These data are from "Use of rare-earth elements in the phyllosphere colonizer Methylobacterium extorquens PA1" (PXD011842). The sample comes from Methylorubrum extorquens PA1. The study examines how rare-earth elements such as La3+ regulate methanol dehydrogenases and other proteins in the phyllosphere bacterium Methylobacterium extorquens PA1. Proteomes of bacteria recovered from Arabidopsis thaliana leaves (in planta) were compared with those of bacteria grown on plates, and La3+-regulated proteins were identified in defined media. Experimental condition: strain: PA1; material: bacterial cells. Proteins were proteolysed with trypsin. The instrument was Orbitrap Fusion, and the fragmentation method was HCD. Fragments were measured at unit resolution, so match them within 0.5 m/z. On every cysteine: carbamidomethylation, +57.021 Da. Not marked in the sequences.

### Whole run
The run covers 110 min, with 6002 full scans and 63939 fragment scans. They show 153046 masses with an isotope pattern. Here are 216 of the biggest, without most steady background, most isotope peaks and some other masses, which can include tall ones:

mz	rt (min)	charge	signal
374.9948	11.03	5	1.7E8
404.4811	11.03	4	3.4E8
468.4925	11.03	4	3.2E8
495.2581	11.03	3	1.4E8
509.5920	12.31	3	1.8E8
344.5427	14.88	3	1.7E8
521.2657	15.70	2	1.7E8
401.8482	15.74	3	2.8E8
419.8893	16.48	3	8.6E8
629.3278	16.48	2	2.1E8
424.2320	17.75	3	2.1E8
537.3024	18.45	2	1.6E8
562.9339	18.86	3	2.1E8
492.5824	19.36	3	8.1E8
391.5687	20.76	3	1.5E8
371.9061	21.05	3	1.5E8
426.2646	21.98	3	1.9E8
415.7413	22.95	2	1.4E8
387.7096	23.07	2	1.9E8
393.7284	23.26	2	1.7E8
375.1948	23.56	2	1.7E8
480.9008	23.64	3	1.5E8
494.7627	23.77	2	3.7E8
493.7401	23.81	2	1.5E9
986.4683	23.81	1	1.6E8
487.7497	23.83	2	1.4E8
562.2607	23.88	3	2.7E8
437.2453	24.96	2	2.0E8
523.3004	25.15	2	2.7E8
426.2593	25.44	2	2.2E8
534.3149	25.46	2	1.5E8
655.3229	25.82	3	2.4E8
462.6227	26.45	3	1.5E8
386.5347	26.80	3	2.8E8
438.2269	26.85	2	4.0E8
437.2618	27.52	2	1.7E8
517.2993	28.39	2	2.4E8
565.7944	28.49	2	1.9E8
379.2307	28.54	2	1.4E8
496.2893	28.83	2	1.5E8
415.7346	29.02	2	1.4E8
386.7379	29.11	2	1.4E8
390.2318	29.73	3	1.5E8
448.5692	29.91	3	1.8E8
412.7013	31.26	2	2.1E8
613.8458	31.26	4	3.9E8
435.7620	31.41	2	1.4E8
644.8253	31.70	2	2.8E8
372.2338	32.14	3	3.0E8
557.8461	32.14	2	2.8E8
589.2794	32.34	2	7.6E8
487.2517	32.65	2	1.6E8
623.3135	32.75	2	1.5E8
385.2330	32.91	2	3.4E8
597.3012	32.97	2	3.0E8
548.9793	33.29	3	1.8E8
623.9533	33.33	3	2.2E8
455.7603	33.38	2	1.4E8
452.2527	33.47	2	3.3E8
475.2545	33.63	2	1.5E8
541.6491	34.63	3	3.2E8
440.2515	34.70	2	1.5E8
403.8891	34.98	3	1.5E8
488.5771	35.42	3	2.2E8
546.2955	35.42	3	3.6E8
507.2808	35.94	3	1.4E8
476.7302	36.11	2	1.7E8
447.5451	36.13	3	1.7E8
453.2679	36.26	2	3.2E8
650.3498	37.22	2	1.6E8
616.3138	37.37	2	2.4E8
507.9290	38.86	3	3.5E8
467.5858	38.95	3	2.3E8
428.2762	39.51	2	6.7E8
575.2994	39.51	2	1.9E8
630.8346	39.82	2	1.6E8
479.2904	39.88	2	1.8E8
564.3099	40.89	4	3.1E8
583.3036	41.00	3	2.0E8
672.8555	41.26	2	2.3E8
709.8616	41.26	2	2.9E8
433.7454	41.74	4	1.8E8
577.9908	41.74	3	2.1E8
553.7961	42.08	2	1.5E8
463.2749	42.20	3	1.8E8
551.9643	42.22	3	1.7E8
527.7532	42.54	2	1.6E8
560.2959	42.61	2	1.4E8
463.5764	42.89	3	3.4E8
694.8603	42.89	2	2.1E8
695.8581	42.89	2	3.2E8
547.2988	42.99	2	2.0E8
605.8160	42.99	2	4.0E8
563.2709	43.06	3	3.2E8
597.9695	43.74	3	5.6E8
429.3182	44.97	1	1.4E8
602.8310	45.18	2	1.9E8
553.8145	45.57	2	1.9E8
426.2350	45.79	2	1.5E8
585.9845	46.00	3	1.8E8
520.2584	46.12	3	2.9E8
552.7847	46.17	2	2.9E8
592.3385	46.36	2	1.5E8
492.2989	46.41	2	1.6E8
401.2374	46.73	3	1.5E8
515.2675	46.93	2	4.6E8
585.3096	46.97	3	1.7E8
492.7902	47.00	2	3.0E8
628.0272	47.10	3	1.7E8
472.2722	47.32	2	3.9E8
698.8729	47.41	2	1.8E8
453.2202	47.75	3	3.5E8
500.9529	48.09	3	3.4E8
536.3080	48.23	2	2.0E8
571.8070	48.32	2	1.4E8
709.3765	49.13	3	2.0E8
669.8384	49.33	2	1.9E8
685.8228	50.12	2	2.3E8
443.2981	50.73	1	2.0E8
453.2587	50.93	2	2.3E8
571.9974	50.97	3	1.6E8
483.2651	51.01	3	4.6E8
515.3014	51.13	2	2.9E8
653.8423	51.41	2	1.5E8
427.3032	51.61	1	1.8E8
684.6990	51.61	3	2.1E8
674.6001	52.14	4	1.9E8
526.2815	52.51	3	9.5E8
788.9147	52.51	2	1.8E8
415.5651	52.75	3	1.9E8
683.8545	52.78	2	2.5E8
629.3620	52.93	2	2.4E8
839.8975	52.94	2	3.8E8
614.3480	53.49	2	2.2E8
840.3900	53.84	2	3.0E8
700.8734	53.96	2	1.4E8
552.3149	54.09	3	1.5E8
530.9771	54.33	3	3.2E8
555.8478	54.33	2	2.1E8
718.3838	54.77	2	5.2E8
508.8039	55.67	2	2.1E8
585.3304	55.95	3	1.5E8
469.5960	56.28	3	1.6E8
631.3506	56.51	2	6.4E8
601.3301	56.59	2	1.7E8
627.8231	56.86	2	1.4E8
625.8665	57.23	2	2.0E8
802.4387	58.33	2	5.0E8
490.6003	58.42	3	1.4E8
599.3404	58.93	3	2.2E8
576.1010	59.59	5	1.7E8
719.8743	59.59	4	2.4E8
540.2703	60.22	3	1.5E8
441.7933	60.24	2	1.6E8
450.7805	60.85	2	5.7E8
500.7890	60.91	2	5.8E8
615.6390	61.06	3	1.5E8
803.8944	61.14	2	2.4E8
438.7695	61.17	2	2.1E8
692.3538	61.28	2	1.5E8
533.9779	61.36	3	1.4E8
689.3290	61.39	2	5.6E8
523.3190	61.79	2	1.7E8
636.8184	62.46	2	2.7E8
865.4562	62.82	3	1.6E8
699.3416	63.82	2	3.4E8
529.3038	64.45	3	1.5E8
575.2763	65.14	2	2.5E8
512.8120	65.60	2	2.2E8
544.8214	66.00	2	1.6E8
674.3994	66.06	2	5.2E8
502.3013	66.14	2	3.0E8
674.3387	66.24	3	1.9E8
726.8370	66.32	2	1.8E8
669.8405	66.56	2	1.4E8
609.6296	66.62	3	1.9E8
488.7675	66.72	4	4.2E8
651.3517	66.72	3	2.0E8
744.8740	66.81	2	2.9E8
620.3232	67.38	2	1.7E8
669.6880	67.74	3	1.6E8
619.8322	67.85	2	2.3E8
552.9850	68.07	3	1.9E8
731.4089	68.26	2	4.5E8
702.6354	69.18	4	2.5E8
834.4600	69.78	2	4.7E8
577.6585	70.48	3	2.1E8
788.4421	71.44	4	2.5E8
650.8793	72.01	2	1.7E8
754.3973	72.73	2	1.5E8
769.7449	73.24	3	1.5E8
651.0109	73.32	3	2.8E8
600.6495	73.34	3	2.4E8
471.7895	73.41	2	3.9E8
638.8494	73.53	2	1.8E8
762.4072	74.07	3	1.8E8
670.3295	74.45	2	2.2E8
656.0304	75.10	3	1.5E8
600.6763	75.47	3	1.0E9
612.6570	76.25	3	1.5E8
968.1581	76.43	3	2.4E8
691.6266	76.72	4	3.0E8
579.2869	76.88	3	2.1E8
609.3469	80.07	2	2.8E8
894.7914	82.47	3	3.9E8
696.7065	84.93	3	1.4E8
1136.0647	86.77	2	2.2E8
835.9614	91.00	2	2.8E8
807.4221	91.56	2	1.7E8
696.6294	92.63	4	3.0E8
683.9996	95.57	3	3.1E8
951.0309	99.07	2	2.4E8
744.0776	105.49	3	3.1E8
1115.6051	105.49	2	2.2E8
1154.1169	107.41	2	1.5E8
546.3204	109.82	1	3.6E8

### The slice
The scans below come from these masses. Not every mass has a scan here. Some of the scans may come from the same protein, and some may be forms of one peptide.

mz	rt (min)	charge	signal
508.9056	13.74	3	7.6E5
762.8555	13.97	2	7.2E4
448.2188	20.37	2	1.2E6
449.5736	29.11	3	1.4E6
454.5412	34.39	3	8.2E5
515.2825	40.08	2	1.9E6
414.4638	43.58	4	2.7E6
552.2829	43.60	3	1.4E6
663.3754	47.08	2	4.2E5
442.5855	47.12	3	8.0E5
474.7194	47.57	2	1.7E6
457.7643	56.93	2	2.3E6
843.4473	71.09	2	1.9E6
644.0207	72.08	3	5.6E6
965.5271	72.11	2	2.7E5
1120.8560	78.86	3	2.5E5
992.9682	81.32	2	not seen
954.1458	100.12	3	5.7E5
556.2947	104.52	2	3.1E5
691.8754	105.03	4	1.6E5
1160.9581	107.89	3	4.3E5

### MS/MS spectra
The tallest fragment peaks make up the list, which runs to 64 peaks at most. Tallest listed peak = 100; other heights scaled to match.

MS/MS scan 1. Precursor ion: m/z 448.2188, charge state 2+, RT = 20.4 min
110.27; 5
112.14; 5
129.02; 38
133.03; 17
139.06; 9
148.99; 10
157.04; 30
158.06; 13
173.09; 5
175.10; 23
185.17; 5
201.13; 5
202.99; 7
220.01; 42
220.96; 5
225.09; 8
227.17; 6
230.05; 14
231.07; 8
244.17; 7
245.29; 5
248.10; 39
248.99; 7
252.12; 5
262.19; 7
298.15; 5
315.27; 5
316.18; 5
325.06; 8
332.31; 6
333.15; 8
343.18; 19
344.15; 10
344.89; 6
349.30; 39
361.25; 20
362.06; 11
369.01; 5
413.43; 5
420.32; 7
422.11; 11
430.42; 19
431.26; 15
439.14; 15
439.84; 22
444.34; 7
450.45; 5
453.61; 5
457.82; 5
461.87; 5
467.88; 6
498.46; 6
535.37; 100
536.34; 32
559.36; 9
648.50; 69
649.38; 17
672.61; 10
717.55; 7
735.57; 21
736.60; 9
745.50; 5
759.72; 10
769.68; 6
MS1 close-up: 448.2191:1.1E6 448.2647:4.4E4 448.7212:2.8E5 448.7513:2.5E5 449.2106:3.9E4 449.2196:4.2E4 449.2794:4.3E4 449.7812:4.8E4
Sequences that fit: {"CSLSVSSR": "high"}
Matched peaks: a1 = 133.03 | y1 = 175.10 | y2-18 = 244.17 | b2 = 248.10 | y2 = 262.19 | y6^2 = 325.06 | y3-17 = 332.31 | a3 = 333.15 | b3-18 = 343.18 | y3 = 349.30 | b3 = 361.25 | a4 = 420.32 | parent-18^2 = 439.14 | y5 = 535.37 | y5 13C = 536.34 | y6 = 648.50 | y6 13C = 649.38 | y7-18 = 717.55 | y7 = 735.57 | y7 13C = 736.60

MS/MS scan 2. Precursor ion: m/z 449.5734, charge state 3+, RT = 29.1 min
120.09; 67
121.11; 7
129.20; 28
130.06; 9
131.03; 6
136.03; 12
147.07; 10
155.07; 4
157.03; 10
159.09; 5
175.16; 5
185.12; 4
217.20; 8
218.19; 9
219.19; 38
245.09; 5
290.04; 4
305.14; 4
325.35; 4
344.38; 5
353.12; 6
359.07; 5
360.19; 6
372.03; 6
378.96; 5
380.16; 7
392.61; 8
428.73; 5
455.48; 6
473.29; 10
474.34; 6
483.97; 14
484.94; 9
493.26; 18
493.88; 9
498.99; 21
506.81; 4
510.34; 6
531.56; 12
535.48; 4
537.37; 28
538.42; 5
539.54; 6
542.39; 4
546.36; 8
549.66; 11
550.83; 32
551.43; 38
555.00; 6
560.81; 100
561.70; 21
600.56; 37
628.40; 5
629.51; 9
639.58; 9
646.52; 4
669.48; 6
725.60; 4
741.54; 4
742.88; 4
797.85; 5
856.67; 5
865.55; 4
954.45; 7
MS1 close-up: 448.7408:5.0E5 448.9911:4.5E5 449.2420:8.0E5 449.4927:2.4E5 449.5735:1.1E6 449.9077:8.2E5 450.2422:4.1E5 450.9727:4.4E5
Sequences that fit: {"FVDENIRPASAK": "high"}
Matched peaks: imm F = 120.09 | y1-18 = 129.20 | y1 = 147.07 | y2 = 218.19 | a2 = 219.19 | y3 = 305.14 | y7^2 = 372.03 | y5 = 473.29 | y9^2 = 493.26 | y10^2 = 550.83 | y11^2 = 600.56 | y6 = 629.51 | y8 = 856.67

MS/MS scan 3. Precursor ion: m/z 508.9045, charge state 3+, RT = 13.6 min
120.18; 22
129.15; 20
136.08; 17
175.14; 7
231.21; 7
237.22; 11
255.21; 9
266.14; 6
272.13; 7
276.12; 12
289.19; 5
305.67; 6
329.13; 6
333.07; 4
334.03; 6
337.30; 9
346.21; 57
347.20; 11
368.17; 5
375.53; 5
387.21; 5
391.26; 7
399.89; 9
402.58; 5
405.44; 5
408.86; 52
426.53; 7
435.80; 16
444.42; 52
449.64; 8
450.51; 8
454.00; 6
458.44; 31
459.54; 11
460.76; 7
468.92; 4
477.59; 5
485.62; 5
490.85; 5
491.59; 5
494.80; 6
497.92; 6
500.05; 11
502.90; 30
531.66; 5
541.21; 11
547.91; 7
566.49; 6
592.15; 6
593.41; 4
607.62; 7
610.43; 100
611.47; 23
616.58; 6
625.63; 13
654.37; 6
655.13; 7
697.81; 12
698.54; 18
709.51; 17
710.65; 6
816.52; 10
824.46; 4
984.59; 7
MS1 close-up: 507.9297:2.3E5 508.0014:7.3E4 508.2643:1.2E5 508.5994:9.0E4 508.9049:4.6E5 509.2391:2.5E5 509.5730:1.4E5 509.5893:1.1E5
Sequences that fit: {"FKHQCDVTYGNR": "high"}
Matched peaks: imm F = 120.18 | imm Y = 136.08 | y1 = 175.14 | y4^2 = 255.21 | b2 = 276.12 | y2 = 289.19 | y3 = 346.21 | b6-18^2 = 399.89 | b6^2 = 408.86 | b7-18^2 or b7-17^2 = 449.64 | b7^2 = 458.44 | b8-18^2 = 500.05 | parent-18^3 = 502.90 | b4 = 541.21 | y5-17 = 593.41 | y5 = 610.43 | y5 13C = 611.47 | y10^2 = 625.63 | y6 = 709.51 | y6 13C = 710.65 | b6 = 816.52 | y7 = 824.46 | y8 = 984.59

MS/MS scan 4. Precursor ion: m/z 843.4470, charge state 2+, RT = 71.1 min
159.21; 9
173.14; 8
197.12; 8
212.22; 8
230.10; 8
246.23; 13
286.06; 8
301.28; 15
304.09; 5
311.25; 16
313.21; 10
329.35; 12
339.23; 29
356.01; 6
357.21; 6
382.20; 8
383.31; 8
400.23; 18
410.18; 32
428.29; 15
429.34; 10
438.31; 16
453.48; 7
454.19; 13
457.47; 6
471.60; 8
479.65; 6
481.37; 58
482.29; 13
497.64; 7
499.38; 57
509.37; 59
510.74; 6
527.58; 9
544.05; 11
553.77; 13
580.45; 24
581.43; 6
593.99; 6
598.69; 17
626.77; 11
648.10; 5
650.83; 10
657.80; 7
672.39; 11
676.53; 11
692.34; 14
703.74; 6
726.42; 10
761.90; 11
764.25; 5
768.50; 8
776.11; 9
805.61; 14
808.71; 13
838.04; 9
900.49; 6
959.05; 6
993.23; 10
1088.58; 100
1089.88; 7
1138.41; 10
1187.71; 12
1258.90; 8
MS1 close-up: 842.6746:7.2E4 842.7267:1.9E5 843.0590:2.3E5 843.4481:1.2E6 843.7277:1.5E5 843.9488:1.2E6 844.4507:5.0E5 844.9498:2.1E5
Sequences that fit: {"AASVVAVPSVEPEAFGR": "fairly high"}
Matched peaks: b3-18 = 212.22 | b3 = 230.10 | a4 = 301.28 | b4-18 = 311.25 | b4 = 329.35 | a5 = 400.23 | b5-18 = 410.18 | b5 = 428.29 | a6 = 471.60 | b6-18 = 481.37 | b6-18 13C = 482.29 | b6 = 499.38 | b7-18 = 580.45 | b7-18 13C = 581.43 | b7 = 598.69 | y6 = 676.53 | y7 = 805.61 | y10 = 1088.58 | b12-18 = 1089.88 | y11 = 1187.71 | y12 = 1258.90

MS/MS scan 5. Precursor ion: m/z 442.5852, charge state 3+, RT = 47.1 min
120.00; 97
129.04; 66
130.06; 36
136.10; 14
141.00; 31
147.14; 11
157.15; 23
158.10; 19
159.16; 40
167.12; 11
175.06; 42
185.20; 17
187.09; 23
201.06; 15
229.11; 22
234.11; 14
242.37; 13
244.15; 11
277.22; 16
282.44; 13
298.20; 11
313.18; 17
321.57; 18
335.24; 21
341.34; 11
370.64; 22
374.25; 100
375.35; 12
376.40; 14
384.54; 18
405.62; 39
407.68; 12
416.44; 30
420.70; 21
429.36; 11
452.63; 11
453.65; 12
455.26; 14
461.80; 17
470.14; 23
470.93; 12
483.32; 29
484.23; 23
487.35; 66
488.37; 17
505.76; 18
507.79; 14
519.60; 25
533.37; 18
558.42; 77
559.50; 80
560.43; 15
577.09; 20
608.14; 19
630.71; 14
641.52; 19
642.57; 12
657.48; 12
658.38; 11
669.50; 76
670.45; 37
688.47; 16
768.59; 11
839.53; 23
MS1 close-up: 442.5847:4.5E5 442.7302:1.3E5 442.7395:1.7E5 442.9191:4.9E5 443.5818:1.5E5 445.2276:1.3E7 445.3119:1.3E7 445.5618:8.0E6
Sequences that fit: {"SRAPAWVALGAAR": "high"}
Matched peaks: y1-18 = 157.15 | imm W = 159.16 | y1 = 175.06 | b5^2 = 242.37 | b2 = 244.15 | b3-17 = 298.20 | b6^2 = 335.24 | y4 = 374.25 | y4 13C = 375.35 | b5 = 483.32 | y5 = 487.35 | y5 13C = 488.37 | y6 = 558.42 | y7 = 657.48 | b6 = 669.50 | b6 13C = 670.45 | b8 = 839.53

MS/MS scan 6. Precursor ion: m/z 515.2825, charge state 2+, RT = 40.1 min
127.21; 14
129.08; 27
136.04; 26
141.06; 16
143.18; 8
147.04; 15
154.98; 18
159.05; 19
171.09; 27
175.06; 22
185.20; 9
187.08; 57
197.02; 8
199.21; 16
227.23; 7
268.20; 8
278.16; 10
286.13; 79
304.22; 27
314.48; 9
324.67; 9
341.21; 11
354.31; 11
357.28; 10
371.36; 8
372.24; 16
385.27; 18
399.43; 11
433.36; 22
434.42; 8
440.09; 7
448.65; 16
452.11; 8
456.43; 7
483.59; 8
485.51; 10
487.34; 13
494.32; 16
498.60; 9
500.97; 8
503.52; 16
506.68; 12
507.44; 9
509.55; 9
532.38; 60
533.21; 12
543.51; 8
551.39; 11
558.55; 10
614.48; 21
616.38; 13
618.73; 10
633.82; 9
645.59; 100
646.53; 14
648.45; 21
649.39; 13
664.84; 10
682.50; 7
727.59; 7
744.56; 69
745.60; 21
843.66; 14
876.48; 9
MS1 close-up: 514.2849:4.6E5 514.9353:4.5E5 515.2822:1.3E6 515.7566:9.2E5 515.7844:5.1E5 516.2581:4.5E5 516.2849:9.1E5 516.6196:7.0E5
Sequences that fit: {"GEVVLVEER": "high"}
Matched peaks: a2 = 159.05 | y1 = 175.06 | b2 = 187.08 | b3-18 = 268.20 | b3 = 286.13 | y2 = 304.22 | b4 = 385.27 | y3 = 433.36 | y3 13C = 434.42 | parent-18^2 = 506.68 | y4 = 532.38 | y4 13C = 533.21 | y5 = 645.59 | y5 13C = 646.53 | y6-17 = 727.59 | y6 = 744.56 | y6 13C = 745.60 | y7 = 843.66

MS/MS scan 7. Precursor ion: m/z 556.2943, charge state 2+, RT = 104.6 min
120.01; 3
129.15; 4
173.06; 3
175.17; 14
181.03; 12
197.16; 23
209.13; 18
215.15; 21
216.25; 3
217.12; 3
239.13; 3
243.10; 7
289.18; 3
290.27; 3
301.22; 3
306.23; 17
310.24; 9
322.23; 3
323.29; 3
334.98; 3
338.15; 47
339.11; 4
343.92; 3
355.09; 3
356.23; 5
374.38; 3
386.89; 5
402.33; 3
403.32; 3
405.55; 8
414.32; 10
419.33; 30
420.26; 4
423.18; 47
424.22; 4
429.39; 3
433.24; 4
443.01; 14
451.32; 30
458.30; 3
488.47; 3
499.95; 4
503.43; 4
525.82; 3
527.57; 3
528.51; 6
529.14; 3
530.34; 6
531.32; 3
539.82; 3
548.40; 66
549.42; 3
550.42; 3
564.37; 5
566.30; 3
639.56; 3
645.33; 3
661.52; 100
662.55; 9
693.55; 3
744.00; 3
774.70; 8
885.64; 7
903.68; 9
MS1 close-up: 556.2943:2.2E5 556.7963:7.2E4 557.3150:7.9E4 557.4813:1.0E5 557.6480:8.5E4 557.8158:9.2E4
Sequences that fit: {"[-17.0265]-QPEILELMR": "high"}
Matched peaks: y1 = 175.17 | a2 = 181.03 | b2 = 209.13 | y2-17 = 289.18 | y2 = 306.23 | a3 = 310.24 | b3 = 338.15 | y3-17 = 402.33 | y3 = 419.33 | y3 13C = 420.26 | b4-18 = 433.24 | b4 = 451.32 | y4-18 = 530.34 | y4 = 548.40 | y4 13C = 549.42 | b5 = 564.37 | y5 = 661.52 | y5 13C = 662.55 | b6 = 693.55 | y7-18 = 885.64 | y7 = 903.68

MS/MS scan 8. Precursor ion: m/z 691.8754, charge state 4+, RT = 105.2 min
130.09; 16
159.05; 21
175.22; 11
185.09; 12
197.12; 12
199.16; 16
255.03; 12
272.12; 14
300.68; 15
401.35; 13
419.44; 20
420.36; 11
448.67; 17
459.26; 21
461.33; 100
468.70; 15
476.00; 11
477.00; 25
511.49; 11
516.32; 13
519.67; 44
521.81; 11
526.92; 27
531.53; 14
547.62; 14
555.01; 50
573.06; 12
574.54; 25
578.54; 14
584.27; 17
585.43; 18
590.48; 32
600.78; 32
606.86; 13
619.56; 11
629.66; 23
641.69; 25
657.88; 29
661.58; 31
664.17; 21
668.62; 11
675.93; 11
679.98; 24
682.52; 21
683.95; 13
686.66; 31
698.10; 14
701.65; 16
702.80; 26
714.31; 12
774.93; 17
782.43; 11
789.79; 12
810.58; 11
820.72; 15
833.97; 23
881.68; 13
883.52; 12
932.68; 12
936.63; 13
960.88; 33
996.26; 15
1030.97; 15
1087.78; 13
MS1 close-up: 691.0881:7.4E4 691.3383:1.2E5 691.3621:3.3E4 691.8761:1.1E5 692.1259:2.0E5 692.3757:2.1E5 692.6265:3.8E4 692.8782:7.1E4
Sequences that fit: {"TGWRVPPGDAAALAEALKDALSLGASAR": "high"}
Matched peaks: y1 = 175.22 | y5 = 461.33 | b10^2 = 519.67 | b11^2 = 555.01 | y6 = 574.54 | b12^2 = 590.48 | y19^3 = 600.78 | y7 = 661.58 | b14^2 = 682.52 | y14^2 = 701.65 | b19^2 or y10 = 960.88 | b20^2 = 996.26

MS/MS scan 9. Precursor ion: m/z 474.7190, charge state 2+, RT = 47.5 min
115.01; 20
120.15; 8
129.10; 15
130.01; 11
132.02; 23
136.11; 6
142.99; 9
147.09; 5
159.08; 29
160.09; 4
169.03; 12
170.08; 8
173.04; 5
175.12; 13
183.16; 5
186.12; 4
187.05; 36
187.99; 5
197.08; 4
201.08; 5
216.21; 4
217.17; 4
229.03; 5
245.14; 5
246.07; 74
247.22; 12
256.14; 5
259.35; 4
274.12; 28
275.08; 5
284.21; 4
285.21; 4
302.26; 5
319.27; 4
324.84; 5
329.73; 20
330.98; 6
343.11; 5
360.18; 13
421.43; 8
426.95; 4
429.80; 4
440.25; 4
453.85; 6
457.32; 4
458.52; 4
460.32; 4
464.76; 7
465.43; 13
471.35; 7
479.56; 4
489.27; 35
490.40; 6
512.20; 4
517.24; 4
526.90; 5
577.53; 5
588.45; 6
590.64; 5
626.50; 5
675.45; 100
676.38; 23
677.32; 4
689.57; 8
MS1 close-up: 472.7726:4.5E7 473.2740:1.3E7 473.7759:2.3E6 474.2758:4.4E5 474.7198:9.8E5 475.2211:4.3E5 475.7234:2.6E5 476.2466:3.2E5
Sequences that fit: {"SWWENAR": "high"}
Matched peaks: imm W = 159.08 | y1 = 175.12 | y2 or a2 = 246.07 | b2-18 = 256.14 | b2 = 274.12 | y3 = 360.18 | b3 = 460.32 | y4 = 489.27 | y4 13C = 490.40 | y5 = 675.45 | y5 13C = 676.38

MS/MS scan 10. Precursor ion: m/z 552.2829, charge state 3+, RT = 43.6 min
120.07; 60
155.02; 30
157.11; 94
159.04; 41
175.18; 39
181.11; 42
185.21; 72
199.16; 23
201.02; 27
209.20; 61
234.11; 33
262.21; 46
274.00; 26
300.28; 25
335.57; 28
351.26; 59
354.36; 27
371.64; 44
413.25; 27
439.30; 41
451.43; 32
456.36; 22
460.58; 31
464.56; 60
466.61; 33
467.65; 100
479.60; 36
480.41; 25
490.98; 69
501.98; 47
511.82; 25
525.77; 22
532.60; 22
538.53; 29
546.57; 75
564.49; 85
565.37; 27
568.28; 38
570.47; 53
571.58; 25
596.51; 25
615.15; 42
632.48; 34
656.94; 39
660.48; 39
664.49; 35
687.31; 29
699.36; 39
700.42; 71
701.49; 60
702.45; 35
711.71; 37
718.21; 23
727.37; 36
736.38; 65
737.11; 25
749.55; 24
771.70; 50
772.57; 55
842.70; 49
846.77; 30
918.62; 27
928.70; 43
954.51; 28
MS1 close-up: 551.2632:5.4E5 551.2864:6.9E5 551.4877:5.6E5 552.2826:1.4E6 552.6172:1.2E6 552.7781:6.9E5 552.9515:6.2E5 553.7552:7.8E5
Sequences that fit: {"AIAHAYTPEHLFER": "high"}
Matched peaks: imm F = 120.07 | a2 or y1-18 = 157.11 | y1 = 175.18 | b2 = 185.21 | b8^2 = 413.25 | y3 = 451.43 | y7^2 or b5 = 464.56 | y11^3 = 467.65 | y4 = 564.49 | y4 13C = 565.37 | y9^2 = 596.51 | y11^2 = 700.42 | b9 = 954.51

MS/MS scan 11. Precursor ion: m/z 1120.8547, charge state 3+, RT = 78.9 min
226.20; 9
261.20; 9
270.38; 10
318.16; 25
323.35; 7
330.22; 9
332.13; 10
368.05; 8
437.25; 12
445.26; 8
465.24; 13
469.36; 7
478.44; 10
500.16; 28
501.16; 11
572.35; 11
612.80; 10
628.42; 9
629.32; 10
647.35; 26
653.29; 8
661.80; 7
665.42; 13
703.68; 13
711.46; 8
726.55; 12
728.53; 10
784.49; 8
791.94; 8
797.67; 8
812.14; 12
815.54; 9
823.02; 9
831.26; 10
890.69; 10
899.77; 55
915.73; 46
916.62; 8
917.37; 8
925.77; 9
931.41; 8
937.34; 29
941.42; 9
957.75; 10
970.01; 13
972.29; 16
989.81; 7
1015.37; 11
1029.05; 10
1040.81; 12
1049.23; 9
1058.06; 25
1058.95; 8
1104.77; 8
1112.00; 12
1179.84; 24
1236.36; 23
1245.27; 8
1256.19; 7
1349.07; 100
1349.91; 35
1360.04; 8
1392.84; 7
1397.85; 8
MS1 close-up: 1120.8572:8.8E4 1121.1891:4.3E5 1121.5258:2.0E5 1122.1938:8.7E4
Sequences that fit: {"SDDFSLPQLNEGDLPYDEGGPGSVRDAPTSPK": "fairly high"}
Matched peaks: y2-18 = 226.20 | b3 = 318.16 | b4 = 465.24 | b6-18 = 647.35 | b6 = 665.42 | y26^3 = 899.77 | y18^2 = 915.73 | y27^3 = 937.34 | y19^2 = 972.29 | y29^3 = 1015.37 | y21-18^2 = 1049.23 | y21^2 = 1058.06 | y23^2 = 1179.84 | y24^2 = 1236.36 | y26^2 = 1349.07

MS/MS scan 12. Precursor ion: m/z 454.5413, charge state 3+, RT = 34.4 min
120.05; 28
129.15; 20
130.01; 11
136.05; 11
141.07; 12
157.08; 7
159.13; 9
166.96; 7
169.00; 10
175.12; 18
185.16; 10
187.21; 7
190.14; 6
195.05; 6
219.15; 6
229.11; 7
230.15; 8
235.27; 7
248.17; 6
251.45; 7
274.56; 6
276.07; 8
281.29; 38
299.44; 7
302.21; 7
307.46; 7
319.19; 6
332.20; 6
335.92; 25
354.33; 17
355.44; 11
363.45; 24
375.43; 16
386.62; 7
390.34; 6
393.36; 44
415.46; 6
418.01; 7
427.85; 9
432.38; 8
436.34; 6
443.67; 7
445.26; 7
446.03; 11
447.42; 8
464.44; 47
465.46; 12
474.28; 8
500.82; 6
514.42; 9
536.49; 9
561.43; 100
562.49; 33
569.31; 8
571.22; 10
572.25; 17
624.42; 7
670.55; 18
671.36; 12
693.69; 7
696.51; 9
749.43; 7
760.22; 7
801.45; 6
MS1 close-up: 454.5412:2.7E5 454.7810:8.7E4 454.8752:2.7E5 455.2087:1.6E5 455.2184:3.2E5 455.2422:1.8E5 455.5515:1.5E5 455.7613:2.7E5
Sequences that fit: {"VGHCTDMPAAFR": "fairly high"}
Matched peaks: imm F = 120.05 | a2 = 129.15 | y1 = 175.12 | y5^2 = 281.29 | b6^2 = 335.92 | y3 = 393.36 | b4-18 = 436.34 | y4-17 = 447.42 | y4 = 464.44 | y4 13C = 465.46 | y5 = 561.43 | y5 13C = 562.49 | b6 = 670.55 | b7 = 801.45

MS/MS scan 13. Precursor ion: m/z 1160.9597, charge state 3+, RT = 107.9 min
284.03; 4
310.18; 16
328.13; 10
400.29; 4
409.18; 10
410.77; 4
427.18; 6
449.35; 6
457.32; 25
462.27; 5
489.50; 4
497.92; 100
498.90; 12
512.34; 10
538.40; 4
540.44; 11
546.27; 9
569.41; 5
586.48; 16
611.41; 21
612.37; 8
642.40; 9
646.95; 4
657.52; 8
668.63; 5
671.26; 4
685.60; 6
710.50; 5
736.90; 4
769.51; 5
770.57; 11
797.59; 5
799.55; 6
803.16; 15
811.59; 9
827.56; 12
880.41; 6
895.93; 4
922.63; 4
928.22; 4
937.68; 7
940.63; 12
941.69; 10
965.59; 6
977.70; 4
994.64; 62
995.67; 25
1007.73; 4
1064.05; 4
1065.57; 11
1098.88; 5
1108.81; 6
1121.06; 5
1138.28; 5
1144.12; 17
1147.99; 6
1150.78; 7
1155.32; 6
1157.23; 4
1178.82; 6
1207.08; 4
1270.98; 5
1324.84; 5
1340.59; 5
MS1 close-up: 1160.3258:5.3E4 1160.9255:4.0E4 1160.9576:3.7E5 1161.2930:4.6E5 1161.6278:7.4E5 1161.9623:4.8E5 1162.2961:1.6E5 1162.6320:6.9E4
Sequences that fit: {"SAVEAQALGIPVVVSDLGAVPETVLAPPDVEPGQR": "fairly high"}
Matched peaks: y8^2 = 449.35 | y4 = 457.32 | y9^2 = 497.92 | y5 or b6 = 586.48 | b7 = 657.52 | y6 = 685.60 | b8 = 770.57 | y15^2 = 803.16 | b9 = 827.56 | b10-18 = 922.63 | b10 = 940.63 | y9 = 994.64 | y9 13C = 995.67 | y10 = 1065.57 | y11 = 1178.82

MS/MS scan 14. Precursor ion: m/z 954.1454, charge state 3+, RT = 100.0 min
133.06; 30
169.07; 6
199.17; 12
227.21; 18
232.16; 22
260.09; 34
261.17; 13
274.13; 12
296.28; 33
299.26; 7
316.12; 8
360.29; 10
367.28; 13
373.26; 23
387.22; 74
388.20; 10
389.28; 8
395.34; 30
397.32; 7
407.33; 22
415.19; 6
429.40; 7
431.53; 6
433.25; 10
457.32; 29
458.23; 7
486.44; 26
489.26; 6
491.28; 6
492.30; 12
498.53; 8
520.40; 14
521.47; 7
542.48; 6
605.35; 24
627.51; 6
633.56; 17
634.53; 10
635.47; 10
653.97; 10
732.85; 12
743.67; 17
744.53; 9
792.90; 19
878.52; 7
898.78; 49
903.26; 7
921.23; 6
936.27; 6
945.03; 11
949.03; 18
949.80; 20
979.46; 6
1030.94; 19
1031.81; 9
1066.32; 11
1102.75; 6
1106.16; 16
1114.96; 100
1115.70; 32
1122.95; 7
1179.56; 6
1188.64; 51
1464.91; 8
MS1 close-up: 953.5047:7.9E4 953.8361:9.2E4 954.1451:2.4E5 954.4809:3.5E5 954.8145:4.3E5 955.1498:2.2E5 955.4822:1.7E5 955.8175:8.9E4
Sequences that fit: {"ILCVFPAYTPSFGTFSHAYPLMGGVK": "fairly high"}
Matched peaks: a2 = 199.17 | b2 = 227.21 | y4 = 360.29 | b3 = 387.22 | b3 13C = 388.20 | b4 = 486.44 | y14^3 = 489.26 | y5 = 491.28 | a5 = 605.35 | b5 = 633.56 | y12^2 = 653.97 | y14^2 = 732.85 | y21^3 = 743.67 | y17^2 = 898.78 | y18^2 = 949.03 | y19^2 = 1030.94 | y20^2 = 1066.32 | y21^2 = 1114.96 | y14 = 1464.91

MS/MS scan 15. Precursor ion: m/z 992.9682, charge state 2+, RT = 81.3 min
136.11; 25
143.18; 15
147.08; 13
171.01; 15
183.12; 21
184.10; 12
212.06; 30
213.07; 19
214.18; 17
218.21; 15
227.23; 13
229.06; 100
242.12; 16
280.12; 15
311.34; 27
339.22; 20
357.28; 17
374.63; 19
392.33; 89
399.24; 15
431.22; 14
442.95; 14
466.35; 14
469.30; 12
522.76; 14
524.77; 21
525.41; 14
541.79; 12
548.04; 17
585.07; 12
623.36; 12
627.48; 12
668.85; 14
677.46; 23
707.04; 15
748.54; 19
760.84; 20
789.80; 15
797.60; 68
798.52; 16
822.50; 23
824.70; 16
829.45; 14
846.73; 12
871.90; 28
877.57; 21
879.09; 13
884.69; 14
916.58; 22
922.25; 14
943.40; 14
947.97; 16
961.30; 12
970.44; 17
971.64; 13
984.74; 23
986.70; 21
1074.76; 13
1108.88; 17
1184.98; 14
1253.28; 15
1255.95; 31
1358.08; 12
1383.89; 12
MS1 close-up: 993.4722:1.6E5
Sequences that fit: {"NNYPLQFACEATLNMAK": "high"}
Matched peaks: imm Y = 136.11 | b2-17 = 212.06 | y2 = 218.21 | b2 = 229.06 | b3 = 392.33 | y6 = 677.46 | y7 = 748.54 | y14^2 = 797.60 | b7 or y8 = 877.57 | y15^2 = 879.09 | y11 = 1255.95 | y12 = 1383.89

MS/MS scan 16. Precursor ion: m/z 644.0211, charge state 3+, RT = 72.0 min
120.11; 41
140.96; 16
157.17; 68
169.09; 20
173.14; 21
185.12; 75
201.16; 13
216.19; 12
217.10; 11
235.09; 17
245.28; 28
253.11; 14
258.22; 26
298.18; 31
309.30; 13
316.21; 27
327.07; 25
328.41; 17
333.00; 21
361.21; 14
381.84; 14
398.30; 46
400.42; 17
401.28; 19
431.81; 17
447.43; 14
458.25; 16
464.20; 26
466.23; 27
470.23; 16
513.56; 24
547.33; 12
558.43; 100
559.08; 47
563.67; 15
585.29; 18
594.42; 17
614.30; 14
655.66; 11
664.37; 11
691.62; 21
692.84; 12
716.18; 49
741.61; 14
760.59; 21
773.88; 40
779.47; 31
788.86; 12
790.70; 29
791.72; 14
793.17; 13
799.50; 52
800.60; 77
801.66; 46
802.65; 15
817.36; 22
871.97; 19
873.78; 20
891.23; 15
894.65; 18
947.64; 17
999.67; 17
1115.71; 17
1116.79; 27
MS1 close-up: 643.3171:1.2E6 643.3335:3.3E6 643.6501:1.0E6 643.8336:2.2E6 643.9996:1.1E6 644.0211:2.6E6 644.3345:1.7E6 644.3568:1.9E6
Sequences that fit: {"LALSDFPAPAYEAAPLKR": "fairly high"}
Matched peaks: imm F = 120.11 | a2 = 157.17 | b2 = 185.12 | b3 = 298.18 | y6^2 = 328.41 | y3-18 = 398.30 | y10^2 = 558.43 | y13^2 = 716.18 | y14^2 = 773.88 | y15^2 = 817.36 | y16^2 = 873.78 | y8 = 947.64 | y10 = 1115.71

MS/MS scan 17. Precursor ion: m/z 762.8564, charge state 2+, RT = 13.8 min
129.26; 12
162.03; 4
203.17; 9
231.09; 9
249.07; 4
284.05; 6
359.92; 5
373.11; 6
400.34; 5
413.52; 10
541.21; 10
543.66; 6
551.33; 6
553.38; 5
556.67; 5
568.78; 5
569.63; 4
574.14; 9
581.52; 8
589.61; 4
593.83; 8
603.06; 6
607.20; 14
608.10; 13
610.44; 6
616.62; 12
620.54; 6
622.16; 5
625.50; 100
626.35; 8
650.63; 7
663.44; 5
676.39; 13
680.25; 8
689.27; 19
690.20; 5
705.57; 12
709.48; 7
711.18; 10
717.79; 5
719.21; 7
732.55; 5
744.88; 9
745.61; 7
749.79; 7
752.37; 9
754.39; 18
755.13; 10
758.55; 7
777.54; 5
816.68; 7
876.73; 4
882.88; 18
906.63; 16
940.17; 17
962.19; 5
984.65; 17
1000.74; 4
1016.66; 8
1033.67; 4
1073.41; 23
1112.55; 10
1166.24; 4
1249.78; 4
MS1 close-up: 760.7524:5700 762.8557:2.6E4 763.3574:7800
Same neutral mass as scan 3, at another charge and at about the same time. Recurring here: scan 3's b4, y5, y6, y8 and y10^2.
Sequences that fit: {"FKHQCDVTYGNR": "high"}
Matched peaks: b3 = 413.52 | b4 = 541.21 | y5 = 610.44 | y10-18^2 = 616.62 | y10^2 = 625.50 | y6 = 709.48 | y8 = 984.65 | b8 = 1016.66 | y9 = 1112.55 | y10 = 1249.78

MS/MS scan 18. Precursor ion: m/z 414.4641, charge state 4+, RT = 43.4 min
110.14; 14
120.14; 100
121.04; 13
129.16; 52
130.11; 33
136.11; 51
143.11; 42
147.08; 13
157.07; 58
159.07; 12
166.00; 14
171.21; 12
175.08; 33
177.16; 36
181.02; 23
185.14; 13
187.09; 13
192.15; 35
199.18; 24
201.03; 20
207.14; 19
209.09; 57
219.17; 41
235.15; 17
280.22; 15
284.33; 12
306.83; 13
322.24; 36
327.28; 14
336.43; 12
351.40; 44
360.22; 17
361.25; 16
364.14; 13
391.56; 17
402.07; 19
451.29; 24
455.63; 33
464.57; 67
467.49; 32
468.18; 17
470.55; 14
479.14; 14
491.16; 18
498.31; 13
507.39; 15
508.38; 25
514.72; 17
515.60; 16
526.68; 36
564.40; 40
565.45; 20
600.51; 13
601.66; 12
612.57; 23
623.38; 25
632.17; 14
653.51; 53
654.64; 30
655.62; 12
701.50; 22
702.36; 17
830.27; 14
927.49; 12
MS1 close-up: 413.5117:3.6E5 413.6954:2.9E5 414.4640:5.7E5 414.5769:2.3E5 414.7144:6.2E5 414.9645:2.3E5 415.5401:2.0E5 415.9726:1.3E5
Same neutral mass as scan 10, in a different charge state and at about the same time. Shared peaks include that scan's b2, y1, y3, y4 and y11^3.
Sequences that fit: {"AIAHAYTPEHLFER": "high"}
Matched peaks: imm H = 110.14 | imm F = 120.14 | imm Y = 136.11 | a2 or y1-18 = 157.07 | y1 = 175.08 | b2 = 185.14 | y5^2 = 351.40 | y3 = 451.29 | y7^2 = 464.57 | y11^3 = 467.49 | y12^3 = 491.16 | y8^2 = 514.72 | y4 = 564.40 | y10^2 = 632.17 | y5 = 701.50 | y7 = 927.49

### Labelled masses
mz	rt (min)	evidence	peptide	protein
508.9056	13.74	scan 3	FKHQCDVTYGNR	Radical SAM core domain-containing protein (A0A2N9AL29)
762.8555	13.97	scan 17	FKHQCDVTYGNR	Radical SAM core domain-containing protein (A0A2N9AL29)
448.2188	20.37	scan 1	CSLSVSSR	Radical SAM core domain-containing protein (A0A2N9AL29)
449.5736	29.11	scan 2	FVDENIRPASAK	Radical SAM core domain-containing protein (A0A2N9AL29)
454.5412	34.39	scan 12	VGHCTDMPAAFR	Glycosyltransferase family 4 protein (A0AAX3WNB9)
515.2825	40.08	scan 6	GEVVLVEER	fliY
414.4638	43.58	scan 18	AIAHAYTPEHLFER	Radical SAM core domain-containing protein (A0A2N9AL29)
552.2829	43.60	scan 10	AIAHAYTPEHLFER	Radical SAM core domain-containing protein (A0A2N9AL29)
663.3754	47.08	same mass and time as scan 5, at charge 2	SRAPAWVALGAAR	Glycosyltransferase family 4 protein (A0AAX3WNB9)
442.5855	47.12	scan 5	SRAPAWVALGAAR	Glycosyltransferase family 4 protein (A0AAX3WNB9)
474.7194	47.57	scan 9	SWWENAR	Radical SAM core domain-containing protein (A0A2N9AL29)
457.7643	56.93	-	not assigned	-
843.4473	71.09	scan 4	AASVVAVPSVEPEAFGR	Glycosyltransferase family 4 protein (A0AAX3WNB9)
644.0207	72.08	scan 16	LALSDFPAPAYEAAPLKR	Radical SAM core domain-containing protein (A0A2N9AL29)
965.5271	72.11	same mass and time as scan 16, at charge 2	LALSDFPAPAYEAAPLKR	Radical SAM core domain-containing protein (A0A2N9AL29)
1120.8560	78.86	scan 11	SDDFSLPQLNEGDLPYDEGGPGSVRDAPTSPK	fliY
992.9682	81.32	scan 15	NNYPLQFACEATLNMAK	Radical SAM core domain-containing protein (A0A2N9AL29)
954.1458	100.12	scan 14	ILCVFPAYTPSFGTFSHAYPLMGGVK	Radical SAM core domain-containing protein (A0A2N9AL29)
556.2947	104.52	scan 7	[-17.0265]-QPEILELMR	Radical SAM core domain-containing protein (A0A2N9AL29)
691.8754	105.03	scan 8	TGWRVPPGDAAALAEALKDALSLGASAR	Glycosyltransferase family 4 protein (A0AAX3WNB9)
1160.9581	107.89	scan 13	SAVEAQALGIPVVVSDLGAVPETVLAPPDVEPGQR	Glycosyltransferase family 4 protein (A0AAX3WNB9)

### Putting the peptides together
- Scans 1, 2, 3, 7, 9, 10, 14, 15, 16, 17 and 18: 9 peptides of Radical SAM core domain-containing protein (TK0001_1463, A0A2N9AL29, Methylorubrum extorquens). These scans cover residues 3-10, 13-38, 61-72, 161-178, 260-285, 411-436 and 531-537 of its 547 residues.
- Scans 4, 5, 8, 12 and 13: 5 peptides of Glycosyltransferase family 4 protein (KEC54_09310, A0AAX3WNB9, Methylorubrum extorquens). These scans cover residues 110-122 and 281-372 of its 409 residues.
- Scans 6 and 11: 2 peptides of Flagellar motor switch protein FliN (fliY, A0A1S1NV60, Methylorubrum extorquens). These scans cover residues 3-34 and 94-102 of its 115 residues.